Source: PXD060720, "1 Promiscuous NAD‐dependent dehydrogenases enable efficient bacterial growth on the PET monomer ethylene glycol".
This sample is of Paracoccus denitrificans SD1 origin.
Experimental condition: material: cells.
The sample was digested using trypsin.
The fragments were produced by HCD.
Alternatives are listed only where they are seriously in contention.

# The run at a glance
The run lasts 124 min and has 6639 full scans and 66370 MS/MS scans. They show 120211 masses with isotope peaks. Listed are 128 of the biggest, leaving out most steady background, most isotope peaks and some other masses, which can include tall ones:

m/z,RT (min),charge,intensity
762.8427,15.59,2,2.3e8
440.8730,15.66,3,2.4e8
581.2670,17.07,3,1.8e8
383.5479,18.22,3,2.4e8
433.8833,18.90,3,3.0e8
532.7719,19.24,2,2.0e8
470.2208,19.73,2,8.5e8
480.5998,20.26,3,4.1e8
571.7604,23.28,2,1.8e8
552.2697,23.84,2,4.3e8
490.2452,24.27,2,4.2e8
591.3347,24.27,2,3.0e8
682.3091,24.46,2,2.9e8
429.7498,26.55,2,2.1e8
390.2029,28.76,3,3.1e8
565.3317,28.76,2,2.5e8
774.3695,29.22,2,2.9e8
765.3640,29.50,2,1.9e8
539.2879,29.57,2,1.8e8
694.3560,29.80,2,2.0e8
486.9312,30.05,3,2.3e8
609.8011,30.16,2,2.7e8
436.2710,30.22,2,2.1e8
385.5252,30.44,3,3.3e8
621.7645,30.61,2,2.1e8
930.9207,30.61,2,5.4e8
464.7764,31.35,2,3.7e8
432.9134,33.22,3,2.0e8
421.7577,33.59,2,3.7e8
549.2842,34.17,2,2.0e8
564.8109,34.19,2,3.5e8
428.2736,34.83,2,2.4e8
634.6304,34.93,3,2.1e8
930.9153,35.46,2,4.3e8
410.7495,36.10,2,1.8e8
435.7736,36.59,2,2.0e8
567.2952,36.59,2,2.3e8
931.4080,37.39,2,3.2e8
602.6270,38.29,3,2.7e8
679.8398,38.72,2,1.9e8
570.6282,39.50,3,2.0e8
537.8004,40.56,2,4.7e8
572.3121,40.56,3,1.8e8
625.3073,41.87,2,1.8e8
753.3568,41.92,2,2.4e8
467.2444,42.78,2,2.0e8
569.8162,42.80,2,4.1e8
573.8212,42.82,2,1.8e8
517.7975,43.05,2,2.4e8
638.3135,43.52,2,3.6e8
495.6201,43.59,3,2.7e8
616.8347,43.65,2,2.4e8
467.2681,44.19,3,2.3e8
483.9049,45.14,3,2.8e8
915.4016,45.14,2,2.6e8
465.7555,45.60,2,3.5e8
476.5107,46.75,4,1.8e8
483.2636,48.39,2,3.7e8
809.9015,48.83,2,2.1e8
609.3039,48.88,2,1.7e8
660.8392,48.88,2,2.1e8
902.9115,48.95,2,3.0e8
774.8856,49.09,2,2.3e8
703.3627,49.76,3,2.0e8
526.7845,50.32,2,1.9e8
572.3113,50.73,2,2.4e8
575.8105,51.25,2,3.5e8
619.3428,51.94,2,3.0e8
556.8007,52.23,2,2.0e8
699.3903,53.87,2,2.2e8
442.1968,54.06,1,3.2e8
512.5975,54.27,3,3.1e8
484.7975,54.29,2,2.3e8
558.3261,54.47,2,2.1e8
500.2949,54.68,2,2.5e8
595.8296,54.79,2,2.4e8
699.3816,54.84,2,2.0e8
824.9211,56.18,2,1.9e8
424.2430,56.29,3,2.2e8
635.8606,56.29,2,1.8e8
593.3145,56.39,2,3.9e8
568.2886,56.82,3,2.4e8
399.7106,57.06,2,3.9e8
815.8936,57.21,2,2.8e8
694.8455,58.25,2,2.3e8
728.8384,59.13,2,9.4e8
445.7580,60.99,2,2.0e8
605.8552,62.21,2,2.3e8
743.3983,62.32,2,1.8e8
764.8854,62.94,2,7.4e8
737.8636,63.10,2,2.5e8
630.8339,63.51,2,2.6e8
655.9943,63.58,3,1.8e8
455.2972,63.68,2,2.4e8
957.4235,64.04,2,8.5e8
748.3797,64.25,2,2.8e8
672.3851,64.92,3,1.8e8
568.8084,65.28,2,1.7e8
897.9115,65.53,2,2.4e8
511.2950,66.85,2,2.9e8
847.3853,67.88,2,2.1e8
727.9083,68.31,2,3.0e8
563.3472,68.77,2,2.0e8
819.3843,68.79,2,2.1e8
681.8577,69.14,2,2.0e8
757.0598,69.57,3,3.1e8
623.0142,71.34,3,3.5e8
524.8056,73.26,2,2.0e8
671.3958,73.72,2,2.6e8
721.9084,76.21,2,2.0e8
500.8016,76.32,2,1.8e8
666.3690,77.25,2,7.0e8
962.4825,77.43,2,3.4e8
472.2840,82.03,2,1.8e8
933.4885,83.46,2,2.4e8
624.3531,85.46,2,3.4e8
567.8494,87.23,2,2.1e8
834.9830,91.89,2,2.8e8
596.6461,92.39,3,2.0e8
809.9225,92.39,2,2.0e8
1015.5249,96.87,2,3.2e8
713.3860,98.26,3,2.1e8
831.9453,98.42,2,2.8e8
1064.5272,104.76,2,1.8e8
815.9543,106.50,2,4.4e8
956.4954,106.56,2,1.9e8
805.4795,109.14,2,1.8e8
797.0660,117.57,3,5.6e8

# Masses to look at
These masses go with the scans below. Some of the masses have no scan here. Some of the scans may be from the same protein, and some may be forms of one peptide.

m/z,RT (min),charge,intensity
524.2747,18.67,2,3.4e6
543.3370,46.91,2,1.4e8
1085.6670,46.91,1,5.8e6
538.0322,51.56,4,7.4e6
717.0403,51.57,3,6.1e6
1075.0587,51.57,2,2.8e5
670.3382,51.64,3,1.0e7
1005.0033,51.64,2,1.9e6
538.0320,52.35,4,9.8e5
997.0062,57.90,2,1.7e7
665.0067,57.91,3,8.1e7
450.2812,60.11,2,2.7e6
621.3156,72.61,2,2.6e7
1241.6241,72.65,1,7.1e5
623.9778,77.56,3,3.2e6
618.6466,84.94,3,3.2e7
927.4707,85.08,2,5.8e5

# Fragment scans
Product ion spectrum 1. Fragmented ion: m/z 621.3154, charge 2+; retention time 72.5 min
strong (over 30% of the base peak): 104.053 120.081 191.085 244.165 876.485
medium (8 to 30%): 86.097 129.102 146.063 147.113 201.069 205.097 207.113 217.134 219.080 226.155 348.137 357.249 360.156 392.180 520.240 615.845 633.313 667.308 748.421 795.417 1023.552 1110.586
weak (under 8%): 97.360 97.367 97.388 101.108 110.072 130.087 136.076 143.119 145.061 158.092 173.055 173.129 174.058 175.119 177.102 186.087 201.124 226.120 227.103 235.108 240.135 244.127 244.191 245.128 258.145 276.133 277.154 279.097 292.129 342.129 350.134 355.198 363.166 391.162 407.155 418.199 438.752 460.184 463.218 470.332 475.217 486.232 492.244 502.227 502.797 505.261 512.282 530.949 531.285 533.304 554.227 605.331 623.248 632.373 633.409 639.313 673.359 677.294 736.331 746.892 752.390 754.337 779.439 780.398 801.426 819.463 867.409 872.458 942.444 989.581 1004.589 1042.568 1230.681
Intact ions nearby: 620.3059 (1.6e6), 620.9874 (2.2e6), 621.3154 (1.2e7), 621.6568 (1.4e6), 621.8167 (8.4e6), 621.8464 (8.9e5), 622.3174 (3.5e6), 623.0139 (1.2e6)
Putative peptide: MSFGADYLIPK
Chance of being right: 99%
Next best: none found
From: Malate dehydrogenase (Oxaloacetate-decarboxylating) (NADP(+))., Phosphate acetyltransferase (Pden_2224, A1B472)
Peak labels: 86.10 is imm(L/I), 101.11 is imm(K), 104.05 is imm(M), 120.08 is imm(F), 129.10 is y1-H2O, 130.09 is y1-NH3, 136.08 is imm(Y), 147.11 is y1, 177.10 is int(FG-CO), 191.09 is a2, 201.07 is b2-H2O, 205.10 is int(FG), 207.11 is int(SF-CO), 219.08 is b2, 226.16 is y2-H2O, 235.11 is int(SF), 244.17 is y2, 276.13 is int(FGA), 277.15 is int(YL), 279.10 is int(DY), 292.13 is int(SFG), 348.14 is b3-H2O, 350.13 is int(ADY), 357.25 is y3, 363.17 is int(SFGA), 391.16 is int(FGAD), 392.18 is int(DYL), 407.16 is int(GADY), 463.22 is int(ADYL), 470.33 is y4, 512.28 is y9^2, 748.42 is y6, 819.46 is y7, 876.49 is y8, 1023.55 is y9, 1110.59 is y10

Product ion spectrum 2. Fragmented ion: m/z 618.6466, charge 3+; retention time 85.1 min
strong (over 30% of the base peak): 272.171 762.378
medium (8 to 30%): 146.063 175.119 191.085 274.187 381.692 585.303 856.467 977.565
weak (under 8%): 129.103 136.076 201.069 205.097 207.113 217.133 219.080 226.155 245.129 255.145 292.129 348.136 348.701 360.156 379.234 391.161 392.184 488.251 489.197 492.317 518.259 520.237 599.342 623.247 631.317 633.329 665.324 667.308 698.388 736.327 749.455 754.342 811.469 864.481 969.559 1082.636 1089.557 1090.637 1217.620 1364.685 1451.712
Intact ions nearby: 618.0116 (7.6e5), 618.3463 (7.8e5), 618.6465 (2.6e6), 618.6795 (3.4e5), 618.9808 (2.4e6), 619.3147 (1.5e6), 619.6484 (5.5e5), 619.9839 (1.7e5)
Against scan 1, the neutral mass is about 612.30 Da heavier. Recurring here: scan 1's b2. Shifted by that mass: that scan's y2 to 856.47 (y7 here), y3 to 969.56 (y8 here), y4 to 1082.64 (y9 here).
Putative peptide: MSFGADYLIPKPFDPR
Chance of being right: 90%
Next best: none found
From: Malate dehydrogenase (Oxaloacetate-decarboxylating) (NADP(+))., Phosphate acetyltransferase (Pden_2224, A1B472)
Peak labels: 136.08 is imm(Y), 175.12 is y1, 191.09 is a2, 201.07 is b2-H2O, 205.10 is int(FG), 217.13 is int(PF-CO), 219.08 is b2, 226.16 is int(PK), 245.13 is int(PF), 255.15 is y2-NH3, 272.17 is y2, 292.13 is int(SFG), 348.14 is b3-H2O, 360.16 is int(PFD), 391.16 is int(FGAD), 392.18 is int(DYL), 488.25 is int(KPFD), 585.30 is int(PKPFD), 631.32 is y5, 856.47 is y7, 969.56 is y8, 1082.64 is y9

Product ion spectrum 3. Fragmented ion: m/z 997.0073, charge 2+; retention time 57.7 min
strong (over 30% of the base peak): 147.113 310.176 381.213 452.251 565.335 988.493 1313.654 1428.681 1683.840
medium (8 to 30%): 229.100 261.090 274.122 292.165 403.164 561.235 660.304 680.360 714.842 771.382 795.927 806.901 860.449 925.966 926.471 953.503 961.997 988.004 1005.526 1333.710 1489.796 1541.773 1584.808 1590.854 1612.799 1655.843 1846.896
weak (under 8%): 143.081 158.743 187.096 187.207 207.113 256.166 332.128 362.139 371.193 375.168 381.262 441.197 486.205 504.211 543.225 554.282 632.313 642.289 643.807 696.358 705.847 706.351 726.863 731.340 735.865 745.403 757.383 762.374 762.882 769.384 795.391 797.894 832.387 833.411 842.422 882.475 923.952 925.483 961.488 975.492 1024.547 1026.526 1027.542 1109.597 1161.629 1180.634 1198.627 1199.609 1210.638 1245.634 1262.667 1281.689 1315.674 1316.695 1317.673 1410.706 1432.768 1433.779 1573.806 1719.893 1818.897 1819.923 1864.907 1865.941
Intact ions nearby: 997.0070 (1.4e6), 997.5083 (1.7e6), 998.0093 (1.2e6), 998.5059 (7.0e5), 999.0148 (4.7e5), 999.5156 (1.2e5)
Putative peptide: AAMETGVATRPLDDIAAYK
Chance of being right: 99%
Next best: none found
From: Malate dehydrogenase (Oxaloacetate-decarboxylating) (NADP(+))., Phosphate acetyltransferase (Pden_2224, A1B472)
Peak labels: 143.08 is b2, 147.11 is y1, 256.17 is int(IAA), 261.09 is int(ME), 274.12 is b3, 292.17 is y2-H2O, 310.18 is y2, 332.13 is int(AME), 362.14 is int(MET), 371.19 is int(DIAA), 375.17 is a4, 381.21 is y3, 403.16 is b4, 441.20 is int(PLDD), 452.25 is y4, 486.21 is b5-H2O, 504.21 is b5, 543.23 is b6-H2O, 554.28 is int(PLDDI), 561.24 is b6, 565.34 is y5, 642.29 is b7-H2O, 660.30 is b7, 680.36 is y6, 705.85 is b14-H2O^2, 706.35 is b14-H2O^2 13C, 714.84 is b14^2, 731.34 is b8, 745.40 is y14^2, 762.37 is b15-H2O^2, 762.88 is b15-H2O^2 13C, 771.38 is b15^2, 795.39 is y7, 795.93 is y15^2, 797.89 is b16-H2O^2, 806.90 is b16^2, 832.39 is b9, 833.41 is b17-H2O^2, 842.42 is b17^2, 860.45 is y16^2, 923.95 is b18^2, 925.97 is y17^2, 926.47 is y17^2 13C, 961.49 is y18^2, 962.00 is y18^2 13C, 988.00 is precursor-H2O^2, 988.49 is b10, 1005.53 is y9, 1161.63 is y10, 1198.63 is b12, 1245.63 is y11-NH3, 1262.67 is y11, 1313.65 is b13, 1316.70 is y12-NH3, 1333.71 is y12, 1428.68 is b14, 1432.77 is y13, 1433.78 is y13 13C, 1489.80 is y14, 1541.77 is b15, 1573.81 is y15-NH3, 1584.81 is a16, 1590.85 is y15, 1612.80 is b16, 1655.84 is a17, 1683.84 is b17, 1719.89 is y16, 1818.90 is a18, 1846.90 is b18

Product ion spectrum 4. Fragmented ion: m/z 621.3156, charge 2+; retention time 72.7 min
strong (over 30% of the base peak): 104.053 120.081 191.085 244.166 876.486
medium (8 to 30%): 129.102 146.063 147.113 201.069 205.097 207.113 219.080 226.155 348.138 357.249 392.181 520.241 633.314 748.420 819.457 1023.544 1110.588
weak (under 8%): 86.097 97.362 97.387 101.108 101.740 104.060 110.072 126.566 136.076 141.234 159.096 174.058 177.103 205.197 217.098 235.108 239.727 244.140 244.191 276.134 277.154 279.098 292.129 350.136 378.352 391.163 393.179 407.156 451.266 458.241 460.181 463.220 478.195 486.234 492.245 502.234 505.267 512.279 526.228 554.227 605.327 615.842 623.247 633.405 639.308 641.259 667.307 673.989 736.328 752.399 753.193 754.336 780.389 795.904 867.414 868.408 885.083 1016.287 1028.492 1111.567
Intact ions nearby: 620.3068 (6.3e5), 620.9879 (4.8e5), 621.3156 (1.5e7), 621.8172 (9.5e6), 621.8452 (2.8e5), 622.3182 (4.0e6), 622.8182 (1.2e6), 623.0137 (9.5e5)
The same precursor as scan 1 and at about the same time. Shared peaks include that scan's y2, y3, y6, y7, y8, y9, y9^2 and y10.
Putative peptide: MSFGADYLIPK
Chance of being right: 99%
Next best: none found
From: Malate dehydrogenase (Oxaloacetate-decarboxylating) (NADP(+))., Phosphate acetyltransferase (Pden_2224, A1B472)
Peak labels: 86.10 is imm(L/I), 101.11 is imm(K), 104.05 is imm(M), 120.08 is imm(F), 129.10 is y1-H2O, 136.08 is imm(Y), 147.11 is y1, 177.10 is int(FG-CO), 191.09 is a2, 201.07 is b2-H2O, 205.10 is int(FG), 207.11 is int(SF-CO), 217.10 is int(SF-H2O), 219.08 is b2, 226.16 is y2-H2O, 235.11 is int(SF), 244.17 is y2, 276.13 is int(FGA), 277.15 is int(YL), 279.10 is int(DY), 292.13 is int(SFG), 348.14 is b3-H2O, 350.14 is int(ADY), 357.25 is y3, 391.16 is int(FGAD), 392.18 is int(DYL), 407.16 is int(GADY), 463.22 is int(ADYL), 505.27 is int(DYLI), 512.28 is y9^2, 633.41 is y5, 748.42 is y6, 819.46 is y7, 876.49 is y8, 1023.54 is y9, 1110.59 is y10

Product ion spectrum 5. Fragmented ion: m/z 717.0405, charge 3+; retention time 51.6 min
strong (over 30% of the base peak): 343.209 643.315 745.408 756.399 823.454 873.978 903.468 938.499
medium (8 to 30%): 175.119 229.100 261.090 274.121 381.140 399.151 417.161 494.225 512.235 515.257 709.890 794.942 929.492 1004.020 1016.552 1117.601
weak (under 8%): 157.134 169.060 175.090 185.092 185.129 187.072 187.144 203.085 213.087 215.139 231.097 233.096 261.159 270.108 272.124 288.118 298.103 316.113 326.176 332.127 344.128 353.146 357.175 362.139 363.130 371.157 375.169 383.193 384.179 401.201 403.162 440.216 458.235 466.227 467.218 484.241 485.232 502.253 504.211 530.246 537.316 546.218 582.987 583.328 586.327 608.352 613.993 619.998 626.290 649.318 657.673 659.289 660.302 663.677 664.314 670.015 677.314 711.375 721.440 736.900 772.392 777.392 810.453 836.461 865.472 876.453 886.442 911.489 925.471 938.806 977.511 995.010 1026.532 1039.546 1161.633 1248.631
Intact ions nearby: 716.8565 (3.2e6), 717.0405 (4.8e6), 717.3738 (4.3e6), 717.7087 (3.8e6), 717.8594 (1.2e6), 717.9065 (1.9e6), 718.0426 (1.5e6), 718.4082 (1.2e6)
Compared with scan 3, this peptide measures about 156.10 Da heavier. The peaks in common include that scan's b3, b4, b5 and b7. Moved by the same mass: scan 3's y3 to 537.32 (y4 here), y4 to 608.35 (y5 here), y5 to 721.44 (y6 here), y6 to 836.46 (y7 here), y9 to 1161.63 (y10 here).
Putative peptide: AAMETGVATRPLDDIAAYKR
Chance of being right: 99%
Next best: none found
From: Malate dehydrogenase (Oxaloacetate-decarboxylating) (NADP(+))., Phosphate acetyltransferase (Pden_2224, A1B472)
Peak labels: 175.12 is y1, 270.11 is int(ETG-H2O), 274.12 is b3, 288.12 is int(ETG), 332.13 is int(AME), 344.13 is int(MET-H2O), 362.14 is int(MET), 375.17 is a4, 403.16 is b4, 504.21 is b5, 537.32 is y4, 608.35 is y5, 660.30 is b7, 709.89 is y12^2, 721.44 is y6, 736.90 is y13-NH3^2, 745.41 is y13^2, 794.94 is y14^2, 823.45 is y15^2, 836.46 is y7, 865.47 is y16-NH3^2, 873.98 is y16^2, 929.49 is y17-H2O^2, 938.50 is y17^2, 995.01 is y18-H2O^2, 1004.02 is y18^2, 1039.55 is y19^2, 1161.63 is y10
Likely interfering peptide: EGETIFLQGDPAR (2+, m/z 716.86): 187.07 is b2, 316.11 is b3, 343.21 is y3, 417.16 is b4, 458.24 is y4, 515.26 is y5, 530.25 is b5, 643.32 is y6, 677.31 is b6, 756.40 is y7, 903.47 is y8, 1016.55 is y9, 1117.60 is y10

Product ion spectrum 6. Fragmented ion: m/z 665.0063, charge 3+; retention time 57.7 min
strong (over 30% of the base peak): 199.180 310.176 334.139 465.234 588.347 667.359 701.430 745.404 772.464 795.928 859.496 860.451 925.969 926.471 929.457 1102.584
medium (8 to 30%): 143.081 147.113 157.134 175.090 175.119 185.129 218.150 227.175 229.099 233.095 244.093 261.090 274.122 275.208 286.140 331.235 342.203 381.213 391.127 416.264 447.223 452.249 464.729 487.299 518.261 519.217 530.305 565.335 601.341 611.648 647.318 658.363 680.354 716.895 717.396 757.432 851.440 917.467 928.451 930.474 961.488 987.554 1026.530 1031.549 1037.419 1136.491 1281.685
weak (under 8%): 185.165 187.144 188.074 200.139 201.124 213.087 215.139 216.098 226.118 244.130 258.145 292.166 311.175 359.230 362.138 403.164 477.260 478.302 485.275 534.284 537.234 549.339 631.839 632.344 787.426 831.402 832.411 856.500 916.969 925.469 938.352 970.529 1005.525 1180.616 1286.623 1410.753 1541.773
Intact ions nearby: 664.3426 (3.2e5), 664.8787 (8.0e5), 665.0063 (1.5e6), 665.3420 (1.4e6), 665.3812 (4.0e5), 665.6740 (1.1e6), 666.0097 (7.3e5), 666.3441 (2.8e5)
Same neutral mass as scan 3, in a different charge state and at about the same time. Recurring here: that scan's y4, y5, y9, y14^2, y15^2, y16^2, y17^2 and y18^2.
Putative peptide: AAMETGVATRPLDDIAAYK
Chance of being right: 99%
Next best: none found
From: Malate dehydrogenase (Oxaloacetate-decarboxylating) (NADP(+))., Phosphate acetyltransferase (Pden_2224, A1B472)
Peak labels: 143.08 is b2, 147.11 is y1, 258.15 is int(TGV), 274.12 is b3, 292.17 is y2-H2O, 310.18 is y2, 362.14 is int(MET), 381.21 is y3, 403.16 is b4, 452.25 is y4, 565.34 is y5, 631.84 is y11^2, 632.34 is y11^2 13C, 667.36 is y12^2, 716.90 is y13^2, 717.40 is y13^2 13C, 745.40 is y14^2, 795.93 is y15^2, 851.44 is y16-H2O^2, 860.45 is y16^2, 916.97 is y17-H2O^2, 925.97 is y17^2, 926.47 is y17^2 13C, 961.49 is y18^2, 1005.53 is y9, 1180.62 is b12-H2O, 1541.77 is b15

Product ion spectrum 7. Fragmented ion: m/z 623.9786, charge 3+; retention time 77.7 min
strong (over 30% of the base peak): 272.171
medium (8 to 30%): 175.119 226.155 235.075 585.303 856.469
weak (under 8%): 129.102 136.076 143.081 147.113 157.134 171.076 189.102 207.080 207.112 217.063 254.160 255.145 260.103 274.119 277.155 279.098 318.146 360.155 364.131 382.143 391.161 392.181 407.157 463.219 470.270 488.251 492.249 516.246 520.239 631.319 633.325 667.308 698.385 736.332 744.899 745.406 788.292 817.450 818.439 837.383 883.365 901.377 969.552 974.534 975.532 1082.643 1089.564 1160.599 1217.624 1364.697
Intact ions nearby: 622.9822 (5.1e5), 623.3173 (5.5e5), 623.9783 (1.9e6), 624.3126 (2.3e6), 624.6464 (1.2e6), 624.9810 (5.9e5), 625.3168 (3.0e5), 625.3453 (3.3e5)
Against scan 2, the neutral mass is about 16.00 Da heavier. The peaks in common include that scan's y1, y2, y5, y7, y8 and y9. Moved by the same mass: that scan's b2 to 235.08.
Putative peptide: M[Oxidation]SFGADYLIPKPFDPR
Chance of being right: 99%
Next best: none found
From: Malate dehydrogenase (Oxaloacetate-decarboxylating) (NADP(+))., Phosphate acetyltransferase (Pden_2224, A1B472)
Peak labels: 136.08 is imm(Y), 171.08 is b2-CH4SO, 175.12 is y1, 207.08 is a2, 217.06 is b2-H2O, 226.16 is int(PK), 235.08 is b2, 254.16 is y2-H2O, 255.15 is y2-NH3, 272.17 is y2, 277.16 is int(YL), 279.10 is int(DY), 318.15 is b3-CH4SO, 360.16 is int(PFD), 364.13 is b3-H2O, 382.14 is b3, 391.16 is int(FGAD), 392.18 is int(DYL), 407.16 is int(GADY), 463.22 is int(ADYL), 488.25 is int(KPFD), 585.30 is int(PKPFD), 631.32 is y5, 744.90 is y13^2, 745.41 is y13^2 13C, 788.29 is b7, 837.38 is b8-CH4SO, 856.47 is y7, 883.37 is b8-H2O, 901.38 is b8, 969.55 is y8, 1082.64 is y9

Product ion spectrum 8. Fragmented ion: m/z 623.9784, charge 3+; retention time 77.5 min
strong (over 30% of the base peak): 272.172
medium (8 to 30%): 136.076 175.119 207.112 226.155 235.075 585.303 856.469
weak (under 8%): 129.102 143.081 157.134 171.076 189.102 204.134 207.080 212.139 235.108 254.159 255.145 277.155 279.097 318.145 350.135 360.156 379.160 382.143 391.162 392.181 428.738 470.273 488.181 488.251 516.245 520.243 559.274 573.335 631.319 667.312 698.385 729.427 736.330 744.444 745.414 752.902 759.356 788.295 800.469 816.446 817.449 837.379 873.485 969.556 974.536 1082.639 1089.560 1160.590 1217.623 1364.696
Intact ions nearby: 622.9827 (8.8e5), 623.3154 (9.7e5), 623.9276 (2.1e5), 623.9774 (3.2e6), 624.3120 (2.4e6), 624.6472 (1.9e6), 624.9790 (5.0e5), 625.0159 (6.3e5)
The same precursor as scan 7 and at about the same time. Shared peaks include that scan's b3, b7, y1, y2, y5, y7, y8 and y9.
Putative peptide: M[Oxidation]SFGADYLIPKPFDPR
Chance of being right: 99%
Next best: none found
From: Malate dehydrogenase (Oxaloacetate-decarboxylating) (NADP(+))., Phosphate acetyltransferase (Pden_2224, A1B472)
Peak labels: 136.08 is imm(Y), 171.08 is b2-CH4SO, 175.12 is y1, 207.08 is a2, 207.11 is int(SF-CO), 226.16 is int(PK), 235.08 is b2, 235.11 is int(SF), 255.15 is y2-NH3, 272.17 is y2, 277.16 is int(YL), 279.10 is int(DY), 318.15 is b3-CH4SO, 350.14 is int(ADY), 360.16 is int(PFD), 382.14 is b3, 391.16 is int(FGAD), 392.18 is int(DYL), 428.74 is y7^2, 470.27 is int(PKPF), 488.25 is int(KPFD), 585.30 is int(PKPFD), 631.32 is y5, 788.30 is b7, 837.38 is b8-CH4SO, 856.47 is y7, 969.56 is y8, 1082.64 is y9

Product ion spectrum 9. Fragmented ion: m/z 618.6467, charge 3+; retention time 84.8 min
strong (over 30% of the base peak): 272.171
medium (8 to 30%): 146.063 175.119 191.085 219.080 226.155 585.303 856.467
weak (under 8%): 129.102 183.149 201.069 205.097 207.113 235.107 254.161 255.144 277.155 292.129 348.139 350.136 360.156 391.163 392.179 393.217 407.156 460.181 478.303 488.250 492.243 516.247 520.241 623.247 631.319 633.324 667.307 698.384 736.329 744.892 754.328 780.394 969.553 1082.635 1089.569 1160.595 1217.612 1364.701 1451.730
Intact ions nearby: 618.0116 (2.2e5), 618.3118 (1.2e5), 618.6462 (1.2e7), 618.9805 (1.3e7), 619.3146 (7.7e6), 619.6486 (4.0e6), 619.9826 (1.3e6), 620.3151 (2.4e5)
The same precursor as scan 2 and at about the same time. Recurring here: that scan's b2, y1, y2, y5, y7, y8 and y9.
Putative peptide: MSFGADYLIPKPFDPR
Chance of being right: 99%
Next best: none found
From: Malate dehydrogenase (Oxaloacetate-decarboxylating) (NADP(+))., Phosphate acetyltransferase (Pden_2224, A1B472)
Peak labels: 175.12 is y1, 191.09 is a2, 201.07 is b2-H2O, 205.10 is int(FG), 207.11 is int(SF-CO), 219.08 is b2, 226.16 is int(PK), 235.11 is int(SF), 254.16 is y2-H2O, 255.14 is y2-NH3, 272.17 is y2, 277.16 is int(YL), 292.13 is int(SFG), 348.14 is b3-H2O, 350.14 is int(ADY), 360.16 is int(PFD), 391.16 is int(FGAD), 392.18 is int(DYL), 407.16 is int(GADY), 488.25 is int(KPFD), 585.30 is int(PKPFD), 631.32 is y5, 744.89 is y13^2, 856.47 is y7, 969.55 is y8, 1082.64 is y9

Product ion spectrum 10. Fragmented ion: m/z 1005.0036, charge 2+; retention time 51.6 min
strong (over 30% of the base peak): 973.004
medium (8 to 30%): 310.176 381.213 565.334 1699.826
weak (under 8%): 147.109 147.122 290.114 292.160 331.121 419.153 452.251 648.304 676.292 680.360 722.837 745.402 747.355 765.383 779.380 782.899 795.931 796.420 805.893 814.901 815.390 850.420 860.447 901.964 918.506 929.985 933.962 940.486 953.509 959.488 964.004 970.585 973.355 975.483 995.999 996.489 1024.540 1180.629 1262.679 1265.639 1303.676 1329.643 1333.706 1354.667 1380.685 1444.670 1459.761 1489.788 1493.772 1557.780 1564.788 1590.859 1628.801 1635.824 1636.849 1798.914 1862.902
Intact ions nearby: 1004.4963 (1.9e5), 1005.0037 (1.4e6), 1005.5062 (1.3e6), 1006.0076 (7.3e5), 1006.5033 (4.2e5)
Relative to scan 3, this peptide measures about 15.99 Da heavier. Shared peaks include that scan's y6, y11, y12, y14, y14^2, y15, y15^2 and y16^2. Shifted by that mass: that scan's b3 to 290.11, b4 to 419.15, b7 to 676.29, b13 to 1329.64, b14 to 1444.67.
Putative peptide: AAM[Oxidation]ETGVATRPLDDIAAYK
Chance of being right: 99%
Next best: none found
From: Malate dehydrogenase (Oxaloacetate-decarboxylating) (NADP(+))., Phosphate acetyltransferase (Pden_2224, A1B472)
Peak labels: 290.11 is b3, 310.18 is y2, 381.21 is y3, 419.15 is b4, 452.25 is y4, 565.33 is y5, 648.30 is a7, 676.29 is b7, 680.36 is y6, 722.84 is b14^2, 745.40 is y14^2, 779.38 is b15^2, 795.93 is y15^2, 805.89 is b16-H2O^2, 814.90 is b16^2, 850.42 is b17^2, 860.45 is y16^2, 901.96 is y17-CH4SO^2, 933.96 is y17^2, 940.49 is b10-CH4SO, 973.00 is precursor-CH4SO^2, 996.00 is precursor-H2O^2, 996.49 is precursor-NH3^2, 1262.68 is y11, 1265.64 is b13-CH4SO, 1329.64 is b13, 1333.71 is y12, 1444.67 is b14, 1489.79 is y14, 1564.79 is b16-CH4SO, 1590.86 is y15, 1628.80 is b16, 1635.82 is b17-CH4SO, 1699.83 is b17, 1862.90 is b18

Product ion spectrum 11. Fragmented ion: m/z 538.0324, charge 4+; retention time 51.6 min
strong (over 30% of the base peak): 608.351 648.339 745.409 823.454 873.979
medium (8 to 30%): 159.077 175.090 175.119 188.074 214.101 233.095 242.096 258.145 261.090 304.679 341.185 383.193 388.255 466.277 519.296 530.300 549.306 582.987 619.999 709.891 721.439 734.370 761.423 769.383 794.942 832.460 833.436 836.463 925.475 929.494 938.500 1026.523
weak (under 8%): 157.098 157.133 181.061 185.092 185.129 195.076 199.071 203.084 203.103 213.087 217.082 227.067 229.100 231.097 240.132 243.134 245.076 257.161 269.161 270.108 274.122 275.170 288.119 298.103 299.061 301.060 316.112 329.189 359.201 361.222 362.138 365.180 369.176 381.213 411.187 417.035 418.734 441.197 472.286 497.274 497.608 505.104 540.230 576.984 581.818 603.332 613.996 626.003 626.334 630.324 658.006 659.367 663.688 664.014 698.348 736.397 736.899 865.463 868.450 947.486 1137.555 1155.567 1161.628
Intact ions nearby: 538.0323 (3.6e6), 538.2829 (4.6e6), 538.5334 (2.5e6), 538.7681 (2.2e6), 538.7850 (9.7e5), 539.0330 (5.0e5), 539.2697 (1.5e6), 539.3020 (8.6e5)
The same neutral mass as scan 5, at another charge and at about the same time. Recurring here: scan 5's y7, y10, y12^2, y13^2, y14^2, y15^2, y16^2 and y17^2.
Putative peptide: AAMETGVATRPLDDIAAYKR
Chance of being right: 99%
Next best: none found
From: Malate dehydrogenase (Oxaloacetate-decarboxylating) (NADP(+))., Phosphate acetyltransferase (Pden_2224, A1B472)
Peak labels: 157.10 is int(GV), 157.13 is int(IA-CO), 159.08 is int(TG), 175.09 is int(AM-CO), 175.12 is y1, 185.13 is int(IA), 203.08 is int(AM), 203.10 is int(ET-CO), 213.09 is int(ET-H2O), 231.10 is int(ET), 233.10 is int(ME-CO), 240.13 is int(TGV-H2O), 258.15 is int(TGV), 261.09 is int(ME), 269.16 is y4^2, 270.11 is int(ETG-H2O), 274.12 is b3, 288.12 is int(ETG), 304.68 is y5^2, 361.22 is y6^2, 362.14 is int(MET), 418.73 is y7^2, 441.20 is int(PLDD), 466.28 is y3, 497.27 is y13^3, 497.61 is y13^3 13C, 530.30 is y14^3, 549.31 is y15^3, 582.99 is y16^3, 608.35 is y5, 626.00 is y17^3, 626.33 is y17^3 13C, 659.37 is y11^2, 709.89 is y12^2, 721.44 is y6, 736.40 is y13-H2O^2, 736.90 is y13-NH3^2, 745.41 is y13^2, 794.94 is y14^2, 823.45 is y15^2, 836.46 is y7, 865.46 is y16-NH3^2, 873.98 is y16^2, 929.49 is y17-H2O^2, 938.50 is y17^2, 1161.63 is y10

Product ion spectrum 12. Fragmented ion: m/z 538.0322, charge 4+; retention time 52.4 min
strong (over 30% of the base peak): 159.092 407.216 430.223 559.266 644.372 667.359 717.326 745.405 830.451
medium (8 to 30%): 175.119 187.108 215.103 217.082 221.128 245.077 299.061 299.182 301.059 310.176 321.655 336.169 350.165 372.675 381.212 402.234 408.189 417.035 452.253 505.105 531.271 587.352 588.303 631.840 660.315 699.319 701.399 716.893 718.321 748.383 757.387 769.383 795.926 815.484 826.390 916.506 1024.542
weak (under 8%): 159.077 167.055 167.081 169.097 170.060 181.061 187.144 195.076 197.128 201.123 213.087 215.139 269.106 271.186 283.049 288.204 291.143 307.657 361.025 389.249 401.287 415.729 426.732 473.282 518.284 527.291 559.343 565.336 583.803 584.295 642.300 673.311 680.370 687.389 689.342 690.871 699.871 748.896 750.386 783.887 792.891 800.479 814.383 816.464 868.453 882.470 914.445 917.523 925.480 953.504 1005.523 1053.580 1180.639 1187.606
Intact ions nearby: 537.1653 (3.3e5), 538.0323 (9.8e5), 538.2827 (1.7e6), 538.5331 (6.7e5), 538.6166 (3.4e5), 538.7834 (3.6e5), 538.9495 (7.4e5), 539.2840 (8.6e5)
Relative to scan 3, the neutral mass is about 156.10 Da heavier. Shared peaks include that scan's y2, y3, y4, y5, y9, y14^2 and y15^2. Shifted by that mass, divided by the ion's charge: scan 3's b2 to 299.18 (b3 here), b3 to 430.22 (b4 here), b4 to 559.27 (b5 here), b5 to 660.32 (b6 here), b14^2 to 792.89 (b15^2 here).
Putative peptide: RAAMETGVATRPLDDIAAYK
Chance of being right: 99%
Next best: none found
From: Malate dehydrogenase (Oxaloacetate-decarboxylating) (NADP(+))., Phosphate acetyltransferase (Pden_2224, A1B472)
Peak labels: 271.19 is a3, 299.18 is b3, 310.18 is y2, 321.66 is b6-H2O^2, 350.17 is b7-H2O^2, 381.21 is y3, 430.22 is b4, 452.25 is y4, 531.27 is a5, 559.27 is b5, 565.34 is y5, 631.84 is y11^2, 642.30 is b6-H2O, 660.32 is b6, 667.36 is y12^2, 699.32 is b7-H2O, 716.89 is y13^2, 745.41 is y14^2, 783.89 is b15-H2O^2, 792.89 is b15^2, 795.93 is y15^2, 1005.52 is y9

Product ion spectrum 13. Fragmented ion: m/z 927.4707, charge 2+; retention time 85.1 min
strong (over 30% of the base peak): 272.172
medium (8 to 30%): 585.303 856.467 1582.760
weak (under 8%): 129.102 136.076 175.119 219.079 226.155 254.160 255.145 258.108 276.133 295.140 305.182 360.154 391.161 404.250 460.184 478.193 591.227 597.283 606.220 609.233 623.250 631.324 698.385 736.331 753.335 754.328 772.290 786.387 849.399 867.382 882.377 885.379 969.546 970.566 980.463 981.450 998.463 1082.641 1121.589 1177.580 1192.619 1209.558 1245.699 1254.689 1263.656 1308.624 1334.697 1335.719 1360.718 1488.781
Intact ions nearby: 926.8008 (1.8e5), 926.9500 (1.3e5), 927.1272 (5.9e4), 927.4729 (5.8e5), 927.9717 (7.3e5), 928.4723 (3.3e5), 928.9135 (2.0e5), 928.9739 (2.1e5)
The same neutral mass as scan 9, in a different charge state and at about the same time. Recurring here: scan 9's b2, y1, y2, y5, y7, y8 and y9.
Putative peptide: MSFGADYLIPKPFDPR
Chance of being right: 90%
Next best: none found
From: Malate dehydrogenase (Oxaloacetate-decarboxylating) (NADP(+))., Phosphate acetyltransferase (Pden_2224, A1B472)
Peak labels: 136.08 is imm(Y), 175.12 is y1, 219.08 is b2, 226.16 is int(PK), 254.16 is y2-H2O, 255.15 is y2-NH3, 272.17 is y2, 276.13 is int(FGA), 360.15 is int(PFD), 391.16 is int(FGAD), 585.30 is int(PKPFD), 591.23 is b6-H2O, 609.23 is b6, 631.32 is y5, 772.29 is b7, 856.47 is y7, 885.38 is b8, 969.55 is y8, 980.46 is b9-H2O, 998.46 is b9, 1082.64 is y9, 1245.70 is y10, 1360.72 is y11, 1488.78 is y13, 1582.76 is b14

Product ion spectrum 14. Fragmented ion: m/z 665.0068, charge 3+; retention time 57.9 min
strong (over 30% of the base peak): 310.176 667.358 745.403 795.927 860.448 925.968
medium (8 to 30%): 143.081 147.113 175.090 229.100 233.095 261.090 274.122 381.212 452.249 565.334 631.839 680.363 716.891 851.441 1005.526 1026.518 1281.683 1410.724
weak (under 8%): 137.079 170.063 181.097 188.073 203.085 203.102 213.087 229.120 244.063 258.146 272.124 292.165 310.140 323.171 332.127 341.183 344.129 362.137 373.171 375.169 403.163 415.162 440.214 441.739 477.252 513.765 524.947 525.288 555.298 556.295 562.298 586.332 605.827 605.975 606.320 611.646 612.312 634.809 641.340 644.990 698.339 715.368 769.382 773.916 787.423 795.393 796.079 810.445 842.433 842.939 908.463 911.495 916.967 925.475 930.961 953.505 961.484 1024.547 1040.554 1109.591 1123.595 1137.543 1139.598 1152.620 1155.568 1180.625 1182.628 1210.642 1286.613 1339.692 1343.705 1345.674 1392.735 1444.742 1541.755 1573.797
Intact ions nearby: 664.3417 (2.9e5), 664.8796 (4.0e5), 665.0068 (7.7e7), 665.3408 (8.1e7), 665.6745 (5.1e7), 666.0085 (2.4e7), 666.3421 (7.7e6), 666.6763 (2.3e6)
Same neutral mass as scan 3, in a different charge state and at about the same time. Shared peaks include that scan's y6, y7, y9, y14^2, y15^2, y16^2, y17^2 and y18^2.
Putative peptide: AAMETGVATRPLDDIAAYK
Chance of being right: 99%
Next best: none found
From: Malate dehydrogenase (Oxaloacetate-decarboxylating) (NADP(+))., Phosphate acetyltransferase (Pden_2224, A1B472)
Peak labels: 143.08 is b2, 147.11 is y1, 175.09 is int(AM-CO), 203.09 is int(AM), 229.12 is int(LD), 233.10 is int(ME-CO), 258.15 is int(TGV), 261.09 is int(ME), 274.12 is b3, 292.17 is y2-H2O, 310.18 is y2, 332.13 is int(AME), 344.13 is int(MET-H2O), 362.14 is int(MET), 375.17 is a4, 381.21 is y3, 403.16 is b4, 452.25 is y4, 565.33 is y5, 631.84 is y11^2, 667.36 is y12^2, 680.36 is y6, 716.89 is y13^2, 745.40 is y14^2, 795.39 is y7, 795.93 is y15^2, 851.44 is y16-H2O^2, 860.45 is y16^2, 908.46 is y8, 916.97 is y17-H2O^2, 925.97 is y17^2, 961.48 is y18^2, 1005.53 is y9, 1541.76 is b15

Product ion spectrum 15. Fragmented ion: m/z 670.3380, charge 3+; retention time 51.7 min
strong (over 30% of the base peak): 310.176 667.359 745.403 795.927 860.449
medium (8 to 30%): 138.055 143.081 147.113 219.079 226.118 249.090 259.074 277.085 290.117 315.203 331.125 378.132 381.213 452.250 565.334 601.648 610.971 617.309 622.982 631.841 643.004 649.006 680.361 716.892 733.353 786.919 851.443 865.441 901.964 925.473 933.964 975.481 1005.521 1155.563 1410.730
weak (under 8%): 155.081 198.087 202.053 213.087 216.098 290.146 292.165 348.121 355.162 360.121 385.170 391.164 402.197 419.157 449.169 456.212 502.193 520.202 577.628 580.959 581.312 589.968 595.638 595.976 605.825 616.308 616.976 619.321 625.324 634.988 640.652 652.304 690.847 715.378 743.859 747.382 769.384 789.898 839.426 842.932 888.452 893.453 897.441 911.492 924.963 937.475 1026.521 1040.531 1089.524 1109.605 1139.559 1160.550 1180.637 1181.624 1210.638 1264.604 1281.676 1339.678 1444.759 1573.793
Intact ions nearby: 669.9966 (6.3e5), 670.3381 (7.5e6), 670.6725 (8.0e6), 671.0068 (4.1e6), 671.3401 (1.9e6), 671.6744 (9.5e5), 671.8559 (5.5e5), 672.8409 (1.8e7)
Same neutral mass as scan 10, in a different charge state and at about the same time. The peaks in common include scan 10's y3, y4, y5, y6, y14^2, y15^2, y16^2 and y17^2.
Putative peptide: AAM[Oxidation]ETGVATRPLDDIAAYK
Chance of being right: 99%
Next best: none found
From: Malate dehydrogenase (Oxaloacetate-decarboxylating) (NADP(+))., Phosphate acetyltransferase (Pden_2224, A1B472)
Peak labels: 143.08 is b2, 147.11 is y1, 219.08 is int(AM[Oxidation]), 226.12 is b3-CH4SO, 249.09 is int(M[Oxidation]E-CO), 259.07 is int(M[Oxidation]E-H2O), 277.09 is int(M[Oxidation]E), 290.12 is b3, 292.17 is y2-H2O, 310.18 is y2, 348.12 is int(AM[Oxidation]E), 355.16 is b4-CH4SO, 360.12 is int(M[Oxidation]ET-H2O), 378.13 is int(M[Oxidation]ET), 381.21 is y3, 391.16 is a4, 419.16 is b4, 449.17 is int(AM[Oxidation]ET), 452.25 is y4, 456.21 is b5-CH4SO, 502.19 is b5-H2O, 520.20 is b5, 565.33 is y5, 581.31 is y10^2, 622.98 is y17^3, 631.84 is y11^2, 649.01 is precursor-CH4SO^3, 667.36 is y12^2, 680.36 is y6, 716.89 is y13^2, 745.40 is y14^2, 786.92 is y15-H2O^2, 795.93 is y15^2, 851.44 is y16-H2O^2, 860.45 is y16^2, 901.96 is y17-CH4SO^2, 924.96 is y17-H2O^2, 933.96 is y17^2, 1005.52 is y9

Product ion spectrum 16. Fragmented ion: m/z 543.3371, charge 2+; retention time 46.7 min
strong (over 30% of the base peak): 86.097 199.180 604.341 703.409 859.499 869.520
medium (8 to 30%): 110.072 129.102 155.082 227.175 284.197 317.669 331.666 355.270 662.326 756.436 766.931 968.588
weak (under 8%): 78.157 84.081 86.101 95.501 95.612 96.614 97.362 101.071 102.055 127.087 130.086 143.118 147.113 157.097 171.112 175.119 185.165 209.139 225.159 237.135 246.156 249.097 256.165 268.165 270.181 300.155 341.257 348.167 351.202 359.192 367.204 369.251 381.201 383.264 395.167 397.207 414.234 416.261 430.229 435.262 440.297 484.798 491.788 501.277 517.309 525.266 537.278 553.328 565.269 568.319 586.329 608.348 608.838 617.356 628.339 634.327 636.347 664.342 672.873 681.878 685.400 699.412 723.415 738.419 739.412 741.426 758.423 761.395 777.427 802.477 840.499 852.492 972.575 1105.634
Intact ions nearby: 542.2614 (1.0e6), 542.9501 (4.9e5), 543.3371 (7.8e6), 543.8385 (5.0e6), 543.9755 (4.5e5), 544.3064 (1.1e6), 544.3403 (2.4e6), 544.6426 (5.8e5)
Putative peptide: LIGVVSTAVAR
Chance of being right: 99%
Next best: none found
From: Malate dehydrogenase (Oxaloacetate-decarboxylating) (NADP(+))., Phosphate acetyltransferase (Pden_2224, A1B472)
Peak labels: 86.10 is imm(L/I), 129.10 is int(GV-CO), 143.12 is int(IG-CO), 157.10 is int(GV), 171.11 is int(IG), 175.12 is y1, 199.18 is a2, 227.18 is b2, 246.16 is y2, 256.17 is int(GVV), 270.18 is int(IGV), 284.20 is b3, 355.27 is a4, 359.19 is int(VSTA), 369.25 is int(IGVV), 383.26 is b4, 416.26 is y4, 517.31 is y5, 586.33 is y6-H2O, 604.34 is y6, 685.40 is y7-H2O, 703.41 is y7, 802.48 is y8, 859.50 is y9, 972.58 is y10

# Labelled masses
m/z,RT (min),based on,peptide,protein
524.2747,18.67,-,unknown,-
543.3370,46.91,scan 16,LIGVVSTAVAR,"Malate dehydrogenase (Oxaloacetate-decarboxylating) (NADP(+))., Phosphate acetyltransferase (A1B472)"
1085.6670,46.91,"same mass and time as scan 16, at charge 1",LIGVVSTAVAR,"Malate dehydrogenase (Oxaloacetate-decarboxylating) (NADP(+))., Phosphate acetyltransferase (A1B472)"
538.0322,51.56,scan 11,AAMETGVATRPLDDIAAYKR,"Malate dehydrogenase (Oxaloacetate-decarboxylating) (NADP(+))., Phosphate acetyltransferase (A1B472)"
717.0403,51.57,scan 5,AAMETGVATRPLDDIAAYKR,"Malate dehydrogenase (Oxaloacetate-decarboxylating) (NADP(+))., Phosphate acetyltransferase (A1B472)"
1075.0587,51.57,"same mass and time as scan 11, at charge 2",AAMETGVATRPLDDIAAYKR,"Malate dehydrogenase (Oxaloacetate-decarboxylating) (NADP(+))., Phosphate acetyltransferase (A1B472)"
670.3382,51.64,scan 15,AAM[Oxidation]ETGVATRPLDDIAAYK,"Malate dehydrogenase (Oxaloacetate-decarboxylating) (NADP(+))., Phosphate acetyltransferase (A1B472)"
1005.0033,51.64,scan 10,AAM[Oxidation]ETGVATRPLDDIAAYK,"Malate dehydrogenase (Oxaloacetate-decarboxylating) (NADP(+))., Phosphate acetyltransferase (A1B472)"
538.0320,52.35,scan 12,RAAMETGVATRPLDDIAAYK,"Malate dehydrogenase (Oxaloacetate-decarboxylating) (NADP(+))., Phosphate acetyltransferase (A1B472)"
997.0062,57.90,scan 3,AAMETGVATRPLDDIAAYK,"Malate dehydrogenase (Oxaloacetate-decarboxylating) (NADP(+))., Phosphate acetyltransferase (A1B472)"
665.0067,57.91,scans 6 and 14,AAMETGVATRPLDDIAAYK,"Malate dehydrogenase (Oxaloacetate-decarboxylating) (NADP(+))., Phosphate acetyltransferase (A1B472)"
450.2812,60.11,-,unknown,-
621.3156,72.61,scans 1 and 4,MSFGADYLIPK,"Malate dehydrogenase (Oxaloacetate-decarboxylating) (NADP(+))., Phosphate acetyltransferase (A1B472)"
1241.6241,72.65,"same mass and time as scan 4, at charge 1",MSFGADYLIPK,"Malate dehydrogenase (Oxaloacetate-decarboxylating) (NADP(+))., Phosphate acetyltransferase (A1B472)"
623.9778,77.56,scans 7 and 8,M[Oxidation]SFGADYLIPKPFDPR,"Malate dehydrogenase (Oxaloacetate-decarboxylating) (NADP(+))., Phosphate acetyltransferase (A1B472)"
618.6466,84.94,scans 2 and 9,MSFGADYLIPKPFDPR,"Malate dehydrogenase (Oxaloacetate-decarboxylating) (NADP(+))., Phosphate acetyltransferase (A1B472)"
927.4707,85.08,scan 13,MSFGADYLIPKPFDPR,"Malate dehydrogenase (Oxaloacetate-decarboxylating) (NADP(+))., Phosphate acetyltransferase (A1B472)"

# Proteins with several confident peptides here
- Scans 1, 2, 3, 4, 5, 6, 7, 8, 9, 10, 11, 12, 13, 14, 15 and 16: 6 peptides of Malate dehydrogenase (Oxaloacetate-decarboxylating) (NADP(+))., Phosphate acetyltransferase (Pden_2224, A1B472). These scans cover residues 375-421 of its 759 residues.